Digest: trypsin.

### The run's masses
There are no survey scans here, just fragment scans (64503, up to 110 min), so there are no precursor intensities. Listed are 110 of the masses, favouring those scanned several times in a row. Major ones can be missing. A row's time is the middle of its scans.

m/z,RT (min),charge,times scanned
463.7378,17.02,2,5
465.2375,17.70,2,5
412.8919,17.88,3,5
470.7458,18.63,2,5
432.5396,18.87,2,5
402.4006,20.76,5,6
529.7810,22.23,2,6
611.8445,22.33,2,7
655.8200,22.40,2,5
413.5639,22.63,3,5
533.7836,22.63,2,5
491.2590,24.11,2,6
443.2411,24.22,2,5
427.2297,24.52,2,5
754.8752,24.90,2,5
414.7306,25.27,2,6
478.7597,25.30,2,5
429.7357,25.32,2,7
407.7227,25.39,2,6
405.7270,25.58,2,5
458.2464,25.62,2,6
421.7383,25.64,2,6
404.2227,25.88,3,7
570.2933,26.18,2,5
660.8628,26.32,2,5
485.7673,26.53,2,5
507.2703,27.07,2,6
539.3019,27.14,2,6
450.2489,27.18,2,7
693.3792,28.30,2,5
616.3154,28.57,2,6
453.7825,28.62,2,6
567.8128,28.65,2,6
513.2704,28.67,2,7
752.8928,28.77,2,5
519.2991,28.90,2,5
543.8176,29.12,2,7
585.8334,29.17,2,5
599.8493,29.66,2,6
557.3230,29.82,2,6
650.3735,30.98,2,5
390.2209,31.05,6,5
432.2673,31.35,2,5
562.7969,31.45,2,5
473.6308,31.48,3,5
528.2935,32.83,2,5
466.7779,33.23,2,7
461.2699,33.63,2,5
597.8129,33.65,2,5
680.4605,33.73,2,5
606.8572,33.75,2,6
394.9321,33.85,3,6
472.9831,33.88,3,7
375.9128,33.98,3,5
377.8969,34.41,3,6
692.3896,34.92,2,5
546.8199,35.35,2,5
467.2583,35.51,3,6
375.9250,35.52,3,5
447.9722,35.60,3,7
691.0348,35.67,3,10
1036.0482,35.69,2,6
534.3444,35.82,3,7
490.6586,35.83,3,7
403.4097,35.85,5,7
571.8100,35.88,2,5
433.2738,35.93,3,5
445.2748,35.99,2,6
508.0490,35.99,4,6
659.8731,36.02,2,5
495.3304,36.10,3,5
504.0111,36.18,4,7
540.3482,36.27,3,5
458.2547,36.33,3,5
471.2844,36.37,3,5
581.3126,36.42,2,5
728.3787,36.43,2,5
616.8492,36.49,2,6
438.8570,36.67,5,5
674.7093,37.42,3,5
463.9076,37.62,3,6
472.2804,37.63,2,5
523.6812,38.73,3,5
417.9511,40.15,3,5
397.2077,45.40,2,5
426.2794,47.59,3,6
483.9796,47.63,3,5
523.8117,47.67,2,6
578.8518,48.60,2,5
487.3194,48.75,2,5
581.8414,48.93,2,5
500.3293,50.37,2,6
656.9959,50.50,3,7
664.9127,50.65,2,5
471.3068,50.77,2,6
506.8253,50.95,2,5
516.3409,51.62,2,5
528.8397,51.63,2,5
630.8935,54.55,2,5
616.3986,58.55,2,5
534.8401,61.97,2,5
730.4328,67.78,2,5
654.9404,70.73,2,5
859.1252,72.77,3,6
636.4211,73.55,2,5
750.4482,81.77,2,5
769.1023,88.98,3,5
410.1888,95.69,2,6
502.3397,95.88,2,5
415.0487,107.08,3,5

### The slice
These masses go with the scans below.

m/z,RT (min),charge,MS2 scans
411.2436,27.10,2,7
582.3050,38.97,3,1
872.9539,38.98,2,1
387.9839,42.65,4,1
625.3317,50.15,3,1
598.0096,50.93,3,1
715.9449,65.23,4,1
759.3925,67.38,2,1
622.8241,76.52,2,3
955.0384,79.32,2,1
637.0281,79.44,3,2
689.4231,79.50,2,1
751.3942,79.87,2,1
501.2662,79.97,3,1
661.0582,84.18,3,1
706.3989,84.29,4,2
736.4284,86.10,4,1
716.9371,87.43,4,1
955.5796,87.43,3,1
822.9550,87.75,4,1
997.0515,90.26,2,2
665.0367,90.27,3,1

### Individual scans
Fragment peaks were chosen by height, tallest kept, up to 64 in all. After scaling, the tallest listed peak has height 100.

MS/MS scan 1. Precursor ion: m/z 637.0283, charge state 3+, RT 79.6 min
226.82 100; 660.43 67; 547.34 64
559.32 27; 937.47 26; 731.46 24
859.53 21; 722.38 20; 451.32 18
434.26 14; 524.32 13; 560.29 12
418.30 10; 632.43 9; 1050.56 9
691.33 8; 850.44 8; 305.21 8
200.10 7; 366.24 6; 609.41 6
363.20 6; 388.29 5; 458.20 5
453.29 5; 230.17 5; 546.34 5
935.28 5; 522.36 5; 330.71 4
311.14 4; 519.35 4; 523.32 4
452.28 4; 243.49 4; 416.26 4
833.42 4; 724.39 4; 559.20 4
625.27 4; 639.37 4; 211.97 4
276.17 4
What each peak is:
* 276.17 = y2+ +TR
* 363.20 = y3+ +S
* 559.32 = y5+ +PV
* 722.38 = y6+ +Y
* 850.44 = y7+ +Q
* 937.47 = y8+ +S
* 1050.56 = y9+ +L
* 434.26 = b1+ +(+304.21)-E
* 547.34 = b2+ +I
* 660.43 = b3+ +L
* 731.46 = b4+ +A
* 859.53 = b5+ +Q
* 833.42 = y7-NH3+
* 519.35 = a2+
* 632.43 = a3+
* 200.10 = internal-AQ
* 305.21 = tag ion
Interpretation: (+304.21)-EILAQLSQYPVSTR
Conf.: 99%

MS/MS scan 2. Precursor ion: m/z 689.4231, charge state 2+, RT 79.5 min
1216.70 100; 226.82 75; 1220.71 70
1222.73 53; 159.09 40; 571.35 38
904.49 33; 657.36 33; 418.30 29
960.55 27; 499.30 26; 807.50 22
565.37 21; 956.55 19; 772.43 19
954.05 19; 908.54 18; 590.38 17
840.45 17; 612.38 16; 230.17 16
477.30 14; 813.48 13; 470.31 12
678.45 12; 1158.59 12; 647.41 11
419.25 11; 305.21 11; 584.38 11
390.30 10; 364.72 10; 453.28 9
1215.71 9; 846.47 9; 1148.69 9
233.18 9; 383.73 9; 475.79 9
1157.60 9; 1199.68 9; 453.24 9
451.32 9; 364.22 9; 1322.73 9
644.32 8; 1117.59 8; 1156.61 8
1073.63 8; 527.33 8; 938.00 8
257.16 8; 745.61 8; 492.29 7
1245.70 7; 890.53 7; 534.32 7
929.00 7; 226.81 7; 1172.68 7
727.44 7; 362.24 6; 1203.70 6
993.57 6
What each peak is:
* 470.31 = y4+
* 571.35 = y5+ +T
* 813.48 = y7+ +IE
* 960.55 = y8+ +F
* 418.30 = b1+ +(+304.21)-L
* 565.37 = b2+ +F
* 678.45 = b3+ +I
* 807.50 = b4+ +E
* 908.54 = b5+ +T
* 257.16 = y2-NH3+
* 453.28 = y4-NH3+
* 890.53 = b5-H2O+
* 390.30 = a1+
* 305.21 = tag ion
Interpretation: (+304.21)-LFIETPVVR
Conf.: 99%

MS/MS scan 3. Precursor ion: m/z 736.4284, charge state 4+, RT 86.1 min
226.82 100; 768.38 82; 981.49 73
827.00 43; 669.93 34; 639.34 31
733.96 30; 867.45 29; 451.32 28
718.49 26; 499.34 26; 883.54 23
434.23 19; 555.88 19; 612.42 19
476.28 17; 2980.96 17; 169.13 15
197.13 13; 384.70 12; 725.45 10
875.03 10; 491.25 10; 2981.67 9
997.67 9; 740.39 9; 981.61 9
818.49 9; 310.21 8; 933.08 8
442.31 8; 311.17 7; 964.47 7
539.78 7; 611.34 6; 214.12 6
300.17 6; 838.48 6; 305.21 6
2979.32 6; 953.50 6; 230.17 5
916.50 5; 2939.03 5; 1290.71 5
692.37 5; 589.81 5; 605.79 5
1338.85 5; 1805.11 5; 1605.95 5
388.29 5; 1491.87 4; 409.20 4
What each peak is:
* 451.32 = y1+ +K(+304.21)
* 442.31 = y2++ +K(+304.21)
* 997.67 = y3+ +N
* 499.34 = y3++
* 555.88 = y4++ +L
* 612.42 = y5++ +L
* 1338.85 = y6+ +D
* 669.93 = y6++
* 733.96 = y7++ +Q
* 827.00 = y8++ +W
* 883.54 = y9++ +L
* 933.08 = y10++ +V
* 981.61 = y11++ +P
* 476.28 = b2+ +(+304.21)-GN
* 639.34 = b3+ +Y
* 768.38 = b4+ +E
* 867.45 = b5+ +V
* 981.49 = b6+ +N
* 725.45 = y7-NH3++
* 818.49 = y8-NH3++
* 875.03 = y9-NH3++
* 964.47 = b6-NH3+
* 611.34 = a3+
* 740.39 = a4+
* 953.50 = a6+
* 169.13 = internal-PV-CO
* 197.13 = internal-PV
* 214.12 = internal-VN
* 300.17 = internal-LW
* 310.21 = internal-PVL
* 311.17 = internal-VNP
* 305.21 = tag ion
Interpretation: (+304.21)-GNYEVNPVLWQDLLNK(+304.21)K(+304.21)
Conf.: 99%

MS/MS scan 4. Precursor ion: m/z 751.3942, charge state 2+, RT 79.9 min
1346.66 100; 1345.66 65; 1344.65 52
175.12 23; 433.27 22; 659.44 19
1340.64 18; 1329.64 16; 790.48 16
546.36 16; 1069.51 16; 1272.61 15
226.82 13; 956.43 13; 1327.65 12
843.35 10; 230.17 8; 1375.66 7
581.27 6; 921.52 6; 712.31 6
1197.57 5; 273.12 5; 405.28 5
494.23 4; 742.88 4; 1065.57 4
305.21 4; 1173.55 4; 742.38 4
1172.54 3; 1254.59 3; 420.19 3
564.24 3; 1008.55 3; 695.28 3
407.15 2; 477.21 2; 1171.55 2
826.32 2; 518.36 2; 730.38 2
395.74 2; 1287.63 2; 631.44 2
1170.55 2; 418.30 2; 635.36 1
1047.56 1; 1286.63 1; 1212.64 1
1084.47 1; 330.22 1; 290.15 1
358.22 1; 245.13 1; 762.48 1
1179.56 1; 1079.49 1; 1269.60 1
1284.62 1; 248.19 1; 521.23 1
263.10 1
What each peak is:
* 175.12 = y1+ +R
* 290.15 = y2+ +D
* 494.23 = y4+ +GF
* 581.27 = y5+ +S
* 712.31 = y6+ +M
* 843.35 = y7+ +M
* 956.43 = y8+ +L
* 1069.51 = y9+ +L
* 433.27 = b1+ +(+304.21)-Q
* 546.36 = b2+ +L
* 659.44 = b3+ +L
* 790.48 = b4+ +M
* 921.52 = b5+ +M
* 1008.55 = b6+ +S
* 1065.57 = b7+ +G
* 1212.64 = b8+ +F
* 273.12 = y2-NH3+
* 420.19 = y3-NH3+
* 477.21 = y4-NH3+
* 564.24 = y5-NH3+
* 695.28 = y6-NH3+
* 826.32 = y7-NH3+
* 1047.56 = b7-H2O+
* 405.28 = a1+
* 518.36 = a2+
* 631.44 = a3+
* 762.48 = a4+
* 742.38 = prec-H2O++
* 742.88 = prec-NH3++
* 358.22 = internal-LLM
* 407.15 = internal-SGFD
* 305.21 = tag ion
Interpretation: (+304.21)-QLLMMSGFDR
Conf.: 99%

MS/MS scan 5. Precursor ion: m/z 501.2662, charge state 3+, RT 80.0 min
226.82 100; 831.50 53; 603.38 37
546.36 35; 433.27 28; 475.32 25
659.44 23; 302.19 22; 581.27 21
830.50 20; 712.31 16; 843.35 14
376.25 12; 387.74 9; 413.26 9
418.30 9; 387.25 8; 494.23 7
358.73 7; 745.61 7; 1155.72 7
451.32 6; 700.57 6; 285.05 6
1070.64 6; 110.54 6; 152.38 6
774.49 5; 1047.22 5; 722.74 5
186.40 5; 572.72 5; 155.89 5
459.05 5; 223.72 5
The same neutral mass as scan 4, in a different charge state and at about the same time. Recurring here: scan 4's b1+, b2+, b3+, y4+, y5+, y6+ and y7+.
What each peak is:
* 494.23 = y4+
* 581.27 = y5+ +S
* 712.31 = y6+ +M
* 843.35 = y7+ +M
* 433.27 = b1+ +(+304.21)-Q
* 546.36 = b2+ +L
* 659.44 = b3+ +L
Interpretation: (+304.21)-QLLMMSGFDR
Conf.: 99%

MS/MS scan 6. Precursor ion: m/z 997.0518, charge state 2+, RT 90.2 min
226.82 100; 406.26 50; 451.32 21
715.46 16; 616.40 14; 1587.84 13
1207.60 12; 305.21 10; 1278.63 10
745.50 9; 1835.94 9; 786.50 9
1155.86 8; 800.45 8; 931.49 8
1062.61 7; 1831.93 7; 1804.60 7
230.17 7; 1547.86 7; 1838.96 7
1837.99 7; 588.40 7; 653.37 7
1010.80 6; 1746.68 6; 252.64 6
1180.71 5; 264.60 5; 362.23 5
What each peak is:
* 451.32 = y1+ +K(+304.21)
* 653.37 = y3+ +SD
* 800.45 = y4+ +F
* 931.49 = y5+ +M
* 1207.60 = y7+ +FE
* 1278.63 = y8+ +A
* 1587.84 = y11+ +PLV
* 406.26 = b1+ +(+304.21)-T
* 616.40 = b3+ +PL
* 715.46 = b4+ +V
* 786.50 = b5+ +A
* 1062.61 = b7+ +FE
* 588.40 = a3+
* 305.21 = tag ion
Interpretation: (+304.21)-TPLVAFEMFSDK(+304.21)
Conf.: 99%

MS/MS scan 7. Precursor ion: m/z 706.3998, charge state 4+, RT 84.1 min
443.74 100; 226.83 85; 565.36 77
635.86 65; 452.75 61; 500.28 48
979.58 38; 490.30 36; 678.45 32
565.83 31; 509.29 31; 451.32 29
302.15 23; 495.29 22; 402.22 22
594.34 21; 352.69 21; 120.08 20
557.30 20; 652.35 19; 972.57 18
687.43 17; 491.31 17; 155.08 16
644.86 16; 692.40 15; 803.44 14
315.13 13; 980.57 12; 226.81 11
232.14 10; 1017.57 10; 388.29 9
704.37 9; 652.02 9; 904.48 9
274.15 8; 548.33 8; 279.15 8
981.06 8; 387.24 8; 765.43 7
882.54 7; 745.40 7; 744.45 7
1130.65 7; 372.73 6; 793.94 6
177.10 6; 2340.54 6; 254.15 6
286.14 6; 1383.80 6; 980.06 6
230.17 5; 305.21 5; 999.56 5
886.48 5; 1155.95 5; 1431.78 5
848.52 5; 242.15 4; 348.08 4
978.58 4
What each peak is:
* 451.32 = y1+ +K(+304.21)
* 565.36 = y2+ +N
* 678.45 = y3+ +I
* 882.54 = y5+ +GF
* 979.58 = y6+ +P
* 490.30 = y6++
* 557.30 = b2+ +(+304.21)-N(+0.98)H
* 279.15 = b2++
* 704.37 = b3+ +F
* 352.69 = b3++
* 803.44 = b4+ +V
* 402.22 = b4++
* 904.48 = b5+ +T
* 452.75 = b5++
* 1017.57 = b6+ +I
* 509.29 = b6++
* 1130.65 = b7+ +L
* 565.83 = b7++
* 594.34 = b8++ +G
* 644.86 = b9++ +T
* 765.43 = b11++ +IQ
* 793.94 = b12++ +G
* 548.33 = y2-NH3+
* 886.48 = b5-H2O+
* 443.74 = b5-H2O++
* 999.56 = b6-H2O+
* 500.28 = b6-H2O++
* 635.86 = b9-H2O++
* 1383.80 = b10-H2O+
* 692.40 = b10-H2O++
* 155.08 = internal-PG
* 242.15 = internal-IQ
* 302.15 = internal-PGF
* 315.13 = internal-QGE
* 120.08 = immonium F
* 305.21 = tag ion
Interpretation: (+304.21)-N(+0.98)HFVTILGTIQGEQPGFINK(+304.21)
Conf.: 98%

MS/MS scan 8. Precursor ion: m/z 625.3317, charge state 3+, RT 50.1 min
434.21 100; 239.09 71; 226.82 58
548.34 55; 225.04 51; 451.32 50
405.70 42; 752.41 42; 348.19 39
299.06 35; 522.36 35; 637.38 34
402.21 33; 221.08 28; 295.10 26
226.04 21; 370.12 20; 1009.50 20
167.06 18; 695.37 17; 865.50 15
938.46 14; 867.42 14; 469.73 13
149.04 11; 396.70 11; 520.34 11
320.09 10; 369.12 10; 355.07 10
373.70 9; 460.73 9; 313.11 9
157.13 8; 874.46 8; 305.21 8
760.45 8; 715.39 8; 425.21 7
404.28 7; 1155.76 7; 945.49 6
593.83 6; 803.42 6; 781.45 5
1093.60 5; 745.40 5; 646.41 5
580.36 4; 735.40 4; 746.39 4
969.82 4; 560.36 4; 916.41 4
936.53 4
What each peak is:
* 451.32 = y1+ +K(+304.21)
* 522.36 = y2+ +A
* 637.38 = y3+ +D
* 752.41 = y4+ +D
* 865.50 = y5+ +L
* 936.53 = y6+ +A
* 548.34 = b3+ +(+304.21)-SGV
* 695.37 = b4+ +M(+15.99)
* 867.42 = b6+ +DG
* 938.46 = b7+ +A
* 1009.50 = b8+ +A
* 803.42 = b6-CH4SO+
* 874.46 = b7-CH4SO+
* 945.49 = b8-CH4SO+
* 520.34 = a3+
* 320.09 = internal-M(+15.99)DG
* 305.21 = tag ion
Interpretation: (+304.21)-SGVM(+15.99)DGAALDDAK(+304.21)
Conf.: 99%

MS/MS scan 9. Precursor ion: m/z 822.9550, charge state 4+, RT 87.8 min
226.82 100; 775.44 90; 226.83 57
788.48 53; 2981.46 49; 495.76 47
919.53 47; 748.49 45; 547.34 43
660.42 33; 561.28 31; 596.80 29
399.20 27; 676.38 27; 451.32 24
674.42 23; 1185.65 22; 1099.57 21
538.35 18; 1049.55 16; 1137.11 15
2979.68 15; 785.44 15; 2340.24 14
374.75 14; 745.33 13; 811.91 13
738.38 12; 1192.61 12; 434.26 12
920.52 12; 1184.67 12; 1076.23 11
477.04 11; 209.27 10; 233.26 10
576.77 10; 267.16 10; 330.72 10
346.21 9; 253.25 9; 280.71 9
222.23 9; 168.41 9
What each peak is:
* 451.32 = y1+ +K(+304.21)
* 538.35 = y2+ +S
* 748.49 = y4+ +PL
* 374.75 = y4++
* 1184.67 = y8+
* 1137.11 = y19++
* 1185.65 = y20++ +P
* 434.26 = b1+ +(+304.21)-E
* 547.34 = b2+ +I
* 660.42 = b3+ +I
* 788.48 = b4+ +Q
* 919.53 = b5+ +M
Interpretation: (+304.21)-EIIQMPPGTVEAGQVIHTMGFPLSK(+304.21)
Conf.: 90%

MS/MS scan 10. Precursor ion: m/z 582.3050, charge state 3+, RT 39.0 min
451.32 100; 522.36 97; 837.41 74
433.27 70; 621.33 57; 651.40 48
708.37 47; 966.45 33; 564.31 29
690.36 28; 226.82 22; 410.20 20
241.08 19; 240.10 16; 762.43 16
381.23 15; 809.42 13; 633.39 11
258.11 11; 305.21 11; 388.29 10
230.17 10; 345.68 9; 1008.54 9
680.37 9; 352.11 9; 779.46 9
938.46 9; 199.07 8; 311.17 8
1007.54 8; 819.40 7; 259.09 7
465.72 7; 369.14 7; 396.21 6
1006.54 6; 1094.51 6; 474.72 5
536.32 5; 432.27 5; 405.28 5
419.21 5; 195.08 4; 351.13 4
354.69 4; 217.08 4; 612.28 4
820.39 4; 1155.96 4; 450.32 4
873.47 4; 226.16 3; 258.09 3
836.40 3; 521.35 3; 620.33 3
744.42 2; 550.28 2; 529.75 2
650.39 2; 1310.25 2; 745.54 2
What each peak is:
* 451.32 = y1+ +K(+304.21)
* 226.16 = y1++
* 522.36 = y2+ +A
* 651.40 = y3+ +E
* 779.46 = y4+ +Q
* 433.27 = b1+ +(+304.21)-Q
* 564.31 = b2+ +M
* 621.33 = b3+ +G
* 708.37 = b4+ +S
* 837.41 = b5+ +E
* 966.45 = b6+ +E
* 1094.51 = b7+ +Q
* 633.39 = y3-H2O+
* 762.43 = y4-NH3+
* 381.23 = y4-H2O++
* 690.36 = b4-H2O+
* 819.40 = b5-H2O+
* 405.28 = a1+
* 536.32 = a2+
* 680.37 = a4+
* 809.42 = a5+
* 938.46 = a6+
* 199.07 = internal-SE-H2O
* 217.08 = internal-SE
* 240.10 = internal-EQ-H2O
* 241.08 = internal-EE-H2O
* 258.11 = internal-EQ
* 259.09 = internal-EE
* 305.21 = tag ion
Interpretation: (+304.21)-QMGSEEQEAK(+304.21)
Conf.: 99%

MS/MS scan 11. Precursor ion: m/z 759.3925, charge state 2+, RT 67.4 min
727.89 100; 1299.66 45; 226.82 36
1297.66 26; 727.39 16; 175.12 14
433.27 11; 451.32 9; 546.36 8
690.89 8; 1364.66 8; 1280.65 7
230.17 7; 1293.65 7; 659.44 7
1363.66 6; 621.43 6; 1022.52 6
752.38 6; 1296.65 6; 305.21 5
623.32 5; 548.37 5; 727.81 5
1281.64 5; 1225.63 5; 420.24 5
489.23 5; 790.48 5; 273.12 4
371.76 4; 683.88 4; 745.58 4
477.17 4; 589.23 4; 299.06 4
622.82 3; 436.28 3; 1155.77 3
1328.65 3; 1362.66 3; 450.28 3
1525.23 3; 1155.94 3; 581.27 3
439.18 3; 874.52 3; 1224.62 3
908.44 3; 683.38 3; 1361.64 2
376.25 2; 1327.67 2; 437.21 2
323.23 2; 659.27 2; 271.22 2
Relative to scan 5, the neutral mass is about 15.99 Da heavier. The peaks in common include that scan's b1+, b2+, b3+ and y5+.
What each peak is:
* 175.12 = y1+ +R
* 437.21 = y3+ +FD
* 581.27 = y5+ +SG
* 433.27 = b1+ +(+304.21)-Q
* 546.36 = b2+ +L
* 659.44 = b3+ +L
* 790.48 = b4+ +M
* 273.12 = y2-NH3+
* 727.39 = prec-CH4SO++
* 305.21 = tag ion
Interpretation: (+304.21)-QLLMM(+15.99)SGFDR
Conf.: 85%

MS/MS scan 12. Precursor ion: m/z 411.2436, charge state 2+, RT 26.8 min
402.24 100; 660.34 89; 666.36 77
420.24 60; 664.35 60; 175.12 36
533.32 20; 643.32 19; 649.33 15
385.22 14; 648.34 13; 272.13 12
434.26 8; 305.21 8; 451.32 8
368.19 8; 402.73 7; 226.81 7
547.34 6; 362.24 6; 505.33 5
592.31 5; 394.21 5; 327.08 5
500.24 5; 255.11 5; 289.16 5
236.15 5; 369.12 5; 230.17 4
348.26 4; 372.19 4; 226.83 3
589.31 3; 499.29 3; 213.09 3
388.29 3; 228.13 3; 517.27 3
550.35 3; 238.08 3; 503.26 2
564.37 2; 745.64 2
What each peak is: no assignments
Interpretation: none found

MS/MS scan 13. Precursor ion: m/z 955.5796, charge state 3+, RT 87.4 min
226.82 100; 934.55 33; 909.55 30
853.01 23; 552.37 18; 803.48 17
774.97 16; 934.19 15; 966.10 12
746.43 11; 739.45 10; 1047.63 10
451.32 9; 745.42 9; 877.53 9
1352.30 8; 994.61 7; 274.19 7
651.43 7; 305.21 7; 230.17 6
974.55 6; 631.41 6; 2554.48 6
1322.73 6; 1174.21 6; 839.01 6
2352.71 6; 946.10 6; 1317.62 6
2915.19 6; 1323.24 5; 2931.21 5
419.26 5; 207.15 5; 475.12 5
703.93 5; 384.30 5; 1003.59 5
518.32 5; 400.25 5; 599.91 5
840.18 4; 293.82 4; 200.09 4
What each peak is:
* 451.32 = y1+ +K(+304.21)
* 552.37 = y2+ +T
* 651.43 = y3+ +V
* 877.53 = y5+ +PE
* 934.55 = y6+ +G
* 1047.63 = y7+ +L
* 946.10 = y13++
* 1003.59 = y14++ +D
* 1174.21 = y17++ +LDL
* 419.26 = b1+ +(+304.21)-N
* 518.32 = b2+ +V
* 631.41 = b3+ +L
* 746.43 = b4+ +D
* 974.55 = b6+ +LD
* 703.93 = b7++ +K(+304.21)
* 739.45 = b8++ +A
* 774.97 = b9++ +A
* 803.48 = b10++ +G
* 853.01 = b11++ +V
* 909.55 = b12++ +L
* 966.10 = b13++ +L
* 994.61 = b14++ +G
* 305.21 = tag ion
Interpretation: (+304.21)-NVLDLDK(+304.21)AAGVLLGPEVTK(+304.21)
Conf.: 99%

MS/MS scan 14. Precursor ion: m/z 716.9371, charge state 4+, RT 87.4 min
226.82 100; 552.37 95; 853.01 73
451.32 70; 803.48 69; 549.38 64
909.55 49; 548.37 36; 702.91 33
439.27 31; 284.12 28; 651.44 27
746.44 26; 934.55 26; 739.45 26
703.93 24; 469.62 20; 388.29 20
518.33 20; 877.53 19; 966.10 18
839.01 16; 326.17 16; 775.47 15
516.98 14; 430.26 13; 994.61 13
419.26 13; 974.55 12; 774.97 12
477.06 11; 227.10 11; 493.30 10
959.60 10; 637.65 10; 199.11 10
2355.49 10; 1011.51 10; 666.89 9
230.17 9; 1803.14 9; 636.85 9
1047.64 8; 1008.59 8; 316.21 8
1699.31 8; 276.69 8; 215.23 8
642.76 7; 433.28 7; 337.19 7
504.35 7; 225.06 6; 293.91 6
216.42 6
Same neutral mass as scan 13, in a different charge state and at about the same time. The peaks in common include that scan's b13++, b14++, y1+, y2+, y3+, y5+, y6+ and y7+.
What each peak is:
* 451.32 = y1+ +K(+304.21)
* 552.37 = y2+ +T
* 276.69 = y2++
* 651.44 = y3+ +V
* 877.53 = y5+ +PE
* 439.27 = y5++
* 934.55 = y6+ +G
* 1047.64 = y7+ +L
* 419.26 = b1+ +(+304.21)-N
* 518.33 = b2+ +V
* 746.44 = b4+ +LD
* 974.55 = b6+ +LD
* 703.93 = b7++ +K(+304.21)
* 739.45 = b8++ +A
* 774.97 = b9++ +A
* 803.48 = b10++ +G
* 853.01 = b11++ +V
* 909.55 = b12++ +L
* 966.10 = b13++ +L
* 994.61 = b14++ +G
* 430.26 = y5-H2O++
* 199.11 = internal-PE-CO
* 227.10 = internal-PE
* 284.12 = internal-GPE
* 326.17 = internal-PEV
* 504.35 = internal-K(+304.21)A
* 775.47 = b9++ isotope
Interpretation: (+304.21)-NVLDLDK(+304.21)AAGVLLGPEVTK(+304.21)
Conf.: 99%

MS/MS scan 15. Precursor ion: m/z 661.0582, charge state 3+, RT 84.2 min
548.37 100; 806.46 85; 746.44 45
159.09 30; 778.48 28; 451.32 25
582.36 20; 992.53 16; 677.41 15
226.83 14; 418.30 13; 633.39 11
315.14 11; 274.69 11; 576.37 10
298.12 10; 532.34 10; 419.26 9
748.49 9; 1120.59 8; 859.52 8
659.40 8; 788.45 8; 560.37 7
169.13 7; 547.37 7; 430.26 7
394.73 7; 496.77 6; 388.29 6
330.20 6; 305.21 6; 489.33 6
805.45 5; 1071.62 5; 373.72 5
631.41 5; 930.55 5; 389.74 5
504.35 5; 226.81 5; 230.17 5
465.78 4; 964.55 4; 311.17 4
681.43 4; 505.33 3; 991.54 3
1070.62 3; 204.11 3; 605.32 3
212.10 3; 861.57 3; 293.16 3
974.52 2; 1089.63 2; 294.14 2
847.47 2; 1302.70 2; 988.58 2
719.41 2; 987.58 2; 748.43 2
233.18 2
What each peak is:
* 451.32 = y1+ +K(+304.21)
* 548.37 = y2+ +P
* 274.69 = y2++
* 748.49 = y4+ +SL
* 861.57 = y5+ +I
* 418.30 = b1+ +(+304.21)-L
* 505.33 = b2+ +S
* 576.37 = b3+ +A
* 677.41 = b4+ +T
* 806.46 = b5+ +E
* 992.53 = b6+ +W
* 1120.59 = b7+ +Q
* 659.40 = b4-H2O+
* 788.45 = b5-H2O+
* 974.52 = b6-H2O+
* 1302.70 = b9-H2O+
* 315.14 = internal-WQ
* 159.09 = immonium W
* 305.21 = tag ion
Interpretation: (+304.21)-LSATEWQISLPK(+304.21)
Conf.: 99%
Looks chimeric with: (+304.21)-IAAADIAGTLPVMK(+304.21)/3 at m/z 660.40, with b2+ 489.33, b3+ 560.37, y2+ 582.36, b4+ 631.41, y3+ 681.43, b5+ 746.44, y4+ 778.48, b6+ 859.52, b7+ 930.55, b8+ 987.58

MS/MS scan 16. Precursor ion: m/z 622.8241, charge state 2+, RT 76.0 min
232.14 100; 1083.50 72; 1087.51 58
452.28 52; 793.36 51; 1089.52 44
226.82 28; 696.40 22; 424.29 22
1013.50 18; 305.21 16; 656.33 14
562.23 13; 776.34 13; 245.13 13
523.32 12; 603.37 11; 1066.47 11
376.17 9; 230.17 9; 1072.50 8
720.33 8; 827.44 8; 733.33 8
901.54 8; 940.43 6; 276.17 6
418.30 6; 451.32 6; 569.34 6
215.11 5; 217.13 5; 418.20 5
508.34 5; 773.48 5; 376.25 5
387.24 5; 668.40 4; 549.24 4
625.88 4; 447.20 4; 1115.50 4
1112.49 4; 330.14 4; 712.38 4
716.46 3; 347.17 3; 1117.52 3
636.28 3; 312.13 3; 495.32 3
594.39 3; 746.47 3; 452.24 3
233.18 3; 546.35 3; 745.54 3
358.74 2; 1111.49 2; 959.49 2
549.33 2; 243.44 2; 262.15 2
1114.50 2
What each peak is:
* 232.14 = y2+ +GR
* 347.17 = y3+ +N(+0.98)
* 418.20 = y4+ +A
* 549.24 = y5+ +M
* 793.36 = y7+ +PF
* 452.28 = b1+ +(+304.21)-F
* 549.33 = b2+ +P
* 696.40 = b3+ +F
* 827.44 = b4+ +M
* 1013.50 = b6+ +AN(+0.98)
* 215.11 = y2-NH3+
* 330.14 = y3-NH3+
* 776.34 = y7-NH3+
* 424.29 = a1+
* 668.40 = a3+
* 217.13 = internal-PF-CO
* 245.13 = internal-PF
* 376.17 = internal-PFM
* 447.20 = internal-PFMA
* 562.23 = internal-PFMAN(+0.98)
* 305.21 = tag ion
Interpretation: (+304.21)-FPFMAN(+0.98)GR
Conf.: 99%

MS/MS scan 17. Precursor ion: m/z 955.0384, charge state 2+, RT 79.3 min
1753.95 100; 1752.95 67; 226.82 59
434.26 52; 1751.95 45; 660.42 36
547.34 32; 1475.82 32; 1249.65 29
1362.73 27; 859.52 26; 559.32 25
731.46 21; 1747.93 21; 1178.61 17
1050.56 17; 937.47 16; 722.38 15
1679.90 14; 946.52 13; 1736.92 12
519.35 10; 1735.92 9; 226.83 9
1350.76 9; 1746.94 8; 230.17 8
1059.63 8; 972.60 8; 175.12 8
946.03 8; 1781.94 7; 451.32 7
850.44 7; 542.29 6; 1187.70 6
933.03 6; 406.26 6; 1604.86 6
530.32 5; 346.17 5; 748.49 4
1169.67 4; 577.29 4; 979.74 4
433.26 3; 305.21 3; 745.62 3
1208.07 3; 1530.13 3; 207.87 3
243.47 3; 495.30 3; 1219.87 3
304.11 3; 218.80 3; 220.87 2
Same neutral mass as scan 1, at another charge and at about the same time. The peaks in common include that scan's b3+, b4+, b5+, y5+, y6+, y7+, y8+ and y9+.
What each peak is:
* 175.12 = y1+ +R
* 559.32 = y5+
* 722.38 = y6+ +Y
* 850.44 = y7+ +Q
* 937.47 = y8+ +S
* 1050.56 = y9+ +L
* 1178.61 = y10+ +Q
* 1249.65 = y11+ +A
* 1362.73 = y12+ +L
* 1475.82 = y13+ +I
* 434.26 = b1+ +(+304.21)-E
* 547.34 = b2+ +I
* 660.42 = b3+ +L
* 731.46 = b4+ +A
* 859.52 = b5+ +Q
* 972.60 = b6+ +L
* 1059.63 = b7+ +S
* 1187.70 = b8+ +Q
* 1350.76 = b9+ +Y
* 346.17 = y3-NH3+
* 542.29 = y5-NH3+
* 406.26 = a1+
* 519.35 = a2+
* 946.03 = prec-H2O++
* 946.52 = prec-NH3++
* 305.21 = tag ion
Interpretation: (+304.21)-EILAQLSQYPVSTR
Conf.: 99%

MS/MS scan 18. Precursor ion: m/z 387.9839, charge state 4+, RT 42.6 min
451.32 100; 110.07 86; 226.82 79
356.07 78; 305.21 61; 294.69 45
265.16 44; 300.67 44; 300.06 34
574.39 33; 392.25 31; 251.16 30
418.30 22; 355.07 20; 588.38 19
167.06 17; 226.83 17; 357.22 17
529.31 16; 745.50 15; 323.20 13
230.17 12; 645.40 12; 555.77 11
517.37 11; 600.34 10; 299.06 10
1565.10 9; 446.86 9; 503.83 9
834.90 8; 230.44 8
What each peak is:
* 451.32 = y1+ +K(+304.21)
* 588.38 = y2+ +H
* 294.69 = y2++
* 392.25 = b1+ +(+304.21)-S
* 529.31 = b2+ +H
* 265.16 = b2++
* 600.34 = b3+ +A
* 300.67 = b3++
* 357.22 = b4++ +L
* 110.07 = immonium H
* 305.21 = tag ion
Interpretation: (+304.21)-SHALFTHK(+304.21)
Conf.: 99%

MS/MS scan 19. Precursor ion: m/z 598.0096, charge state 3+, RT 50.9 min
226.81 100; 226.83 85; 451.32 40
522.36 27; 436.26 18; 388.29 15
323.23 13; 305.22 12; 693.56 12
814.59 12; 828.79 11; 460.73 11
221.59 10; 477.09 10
What each peak is: no assignments
Interpretation: unidentified

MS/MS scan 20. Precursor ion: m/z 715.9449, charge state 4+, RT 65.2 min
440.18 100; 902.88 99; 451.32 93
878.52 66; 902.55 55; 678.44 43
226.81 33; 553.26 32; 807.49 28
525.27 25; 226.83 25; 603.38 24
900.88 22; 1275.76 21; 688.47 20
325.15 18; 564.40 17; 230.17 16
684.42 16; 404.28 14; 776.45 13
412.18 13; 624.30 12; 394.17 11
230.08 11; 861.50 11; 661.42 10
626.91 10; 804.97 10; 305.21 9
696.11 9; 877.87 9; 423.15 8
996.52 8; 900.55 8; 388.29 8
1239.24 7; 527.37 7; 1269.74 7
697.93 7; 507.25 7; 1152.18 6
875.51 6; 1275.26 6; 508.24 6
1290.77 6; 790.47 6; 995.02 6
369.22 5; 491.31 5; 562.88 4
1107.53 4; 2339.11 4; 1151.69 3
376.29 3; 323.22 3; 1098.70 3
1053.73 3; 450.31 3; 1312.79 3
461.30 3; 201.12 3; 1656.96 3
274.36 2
What each peak is:
* 451.32 = y1+ +K(+304.21)
* 1053.73 = y4+ +GLK(+304.21)
* 527.37 = y4++
* 562.88 = y5++ +A
* 626.91 = y6++ +Q
* 684.42 = y7++ +D
* 404.28 = b1+ +(+304.21)-V
* 491.31 = b2+ +S
* 661.42 = b4+ +VA
* 776.45 = b5+ +D
* 875.51 = b6+ +V
* 697.93 = b8++ +SK(+304.21)
* 804.97 = b10++ +VD
* 376.29 = a1+
* 305.21 = tag ion
Interpretation: (+304.21)-VSVADVSK(+304.21)VDQAGLK(+304.21)K(+304.21)
Conf.: 98%

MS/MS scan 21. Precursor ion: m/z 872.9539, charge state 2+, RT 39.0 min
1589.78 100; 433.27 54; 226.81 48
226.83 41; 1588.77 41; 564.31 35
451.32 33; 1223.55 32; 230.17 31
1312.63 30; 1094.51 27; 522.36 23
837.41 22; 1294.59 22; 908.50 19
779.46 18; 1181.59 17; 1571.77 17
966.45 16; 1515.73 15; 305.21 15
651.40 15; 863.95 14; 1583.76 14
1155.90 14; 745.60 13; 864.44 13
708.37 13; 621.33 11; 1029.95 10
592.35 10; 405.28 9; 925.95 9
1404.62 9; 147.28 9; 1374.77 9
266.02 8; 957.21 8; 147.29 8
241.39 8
The same neutral mass as scan 10, at another charge and at about the same time. The peaks in common include scan 10's b4+, b5+, b6+, b7+, y1+, y2+, y3+ and y4+.
What each peak is:
* 451.32 = y1+ +K(+304.21)
* 522.36 = y2+ +A
* 651.40 = y3+ +E
* 779.46 = y4+ +Q
* 908.50 = y5+ +E
* 1181.59 = y8+ +GSE
* 1312.63 = y9+ +M
* 433.27 = b1+ +(+304.21)-Q
* 564.31 = b2+ +M
* 621.33 = b3+ +G
* 708.37 = b4+ +S
* 837.41 = b5+ +E
* 966.45 = b6+ +E
* 1094.51 = b7+ +Q
* 1223.55 = b8+ +E
* 1294.59 = b9+ +A
* 405.28 = a1+
* 863.95 = prec-H2O++
* 864.44 = prec-NH3++
* 305.21 = tag ion
Interpretation: (+304.21)-QMGSEEQEAK(+304.21)
Conf.: 99%

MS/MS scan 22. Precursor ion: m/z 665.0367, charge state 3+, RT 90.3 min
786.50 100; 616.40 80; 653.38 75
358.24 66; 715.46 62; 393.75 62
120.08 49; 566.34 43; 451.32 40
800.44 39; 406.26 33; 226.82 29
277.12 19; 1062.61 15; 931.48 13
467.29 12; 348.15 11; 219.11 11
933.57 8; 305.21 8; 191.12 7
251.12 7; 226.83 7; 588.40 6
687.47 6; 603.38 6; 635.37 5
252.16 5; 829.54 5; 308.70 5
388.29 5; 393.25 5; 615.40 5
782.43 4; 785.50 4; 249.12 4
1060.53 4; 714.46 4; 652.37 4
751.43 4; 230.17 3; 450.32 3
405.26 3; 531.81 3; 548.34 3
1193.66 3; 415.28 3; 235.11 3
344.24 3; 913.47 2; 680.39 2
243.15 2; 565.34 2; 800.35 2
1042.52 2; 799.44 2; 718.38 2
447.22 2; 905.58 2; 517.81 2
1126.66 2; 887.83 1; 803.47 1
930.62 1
Same neutral mass as scan 6, in a different charge state and at about the same time. Shared peaks include scan 6's b3+, b4+, b5+, b7+, y1+, y3+, y4+ and y5+.
What each peak is:
* 451.32 = y1+ +K(+304.21)
* 566.34 = y2+ +D
* 653.38 = y3+ +S
* 800.44 = y4+ +F
* 931.48 = y5+ +M
* 1060.53 = y6+ +E
* 406.26 = b1+ +(+304.21)-T
* 616.40 = b3+ +PL
* 715.46 = b4+ +V
* 786.50 = b5+ +A
* 933.57 = b6+ +F
* 1062.61 = b7+ +E
* 1193.66 = b8+ +M
* 548.34 = y2-H2O+
* 635.37 = y3-H2O+
* 782.43 = y4-H2O+
* 913.47 = y5-H2O+
* 1042.52 = y6-H2O+
* 588.40 = a3+
* 687.47 = a4+
* 905.58 = a6+
* 191.12 = internal-AF-CO
* 219.11 = internal-AF
* 235.11 = internal-FS
* 249.12 = internal-FE-CO
* 277.12 = internal-FE
* 348.15 = internal-AFE
* 447.22 = internal-VAFE
* 120.08 = immonium F
* 305.21 = tag ion
Interpretation: (+304.21)-TPLVAFEMFSDK(+304.21)
Conf.: 99%
Looks chimeric with: (+304.21)-NLALLLDSVANDK(+304.21)/3 at m/z 665.40, with b3+ 603.38, y3+ 680.39, y4+ 751.43, b5+ 829.54

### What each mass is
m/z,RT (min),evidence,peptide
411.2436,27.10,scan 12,unlabelled
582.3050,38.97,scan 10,(+304.21)-QMGSEEQEAK(+304.21)
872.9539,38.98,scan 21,(+304.21)-QMGSEEQEAK(+304.21)
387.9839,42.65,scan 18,(+304.21)-SHALFTHK(+304.21)
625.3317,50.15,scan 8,(+304.21)-SGVM(+15.99)DGAALDDAK(+304.21)
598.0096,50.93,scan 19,unlabelled
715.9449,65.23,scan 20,(+304.21)-VSVADVSK(+304.21)VDQAGLK(+304.21)K(+304.21)
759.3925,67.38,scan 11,(+304.21)-QLLMM(+15.99)SGFDR
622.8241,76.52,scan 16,(+304.21)-FPFMAN(+0.98)GR
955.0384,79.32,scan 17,(+304.21)-EILAQLSQYPVSTR
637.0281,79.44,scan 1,(+304.21)-EILAQLSQYPVSTR
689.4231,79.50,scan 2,(+304.21)-LFIETPVVR
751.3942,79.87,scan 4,(+304.21)-QLLMMSGFDR
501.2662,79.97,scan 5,(+304.21)-QLLMMSGFDR
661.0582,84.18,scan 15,(+304.21)-LSATEWQISLPK(+304.21)
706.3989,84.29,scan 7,(+304.21)-N(+0.98)HFVTILGTIQGEQPGFINK(+304.21)
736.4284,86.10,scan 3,(+304.21)-GNYEVNPVLWQDLLNK(+304.21)K(+304.21)
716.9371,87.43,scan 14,(+304.21)-NVLDLDK(+304.21)AAGVLLGPEVTK(+304.21)
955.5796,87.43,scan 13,(+304.21)-NVLDLDK(+304.21)AAGVLLGPEVTK(+304.21)
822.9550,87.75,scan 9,(+304.21)-EIIQMPPGTVEAGQVIHTMGFPLSK(+304.21)
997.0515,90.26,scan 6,(+304.21)-TPLVAFEMFSDK(+304.21)
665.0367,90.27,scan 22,(+304.21)-TPLVAFEMFSDK(+304.21)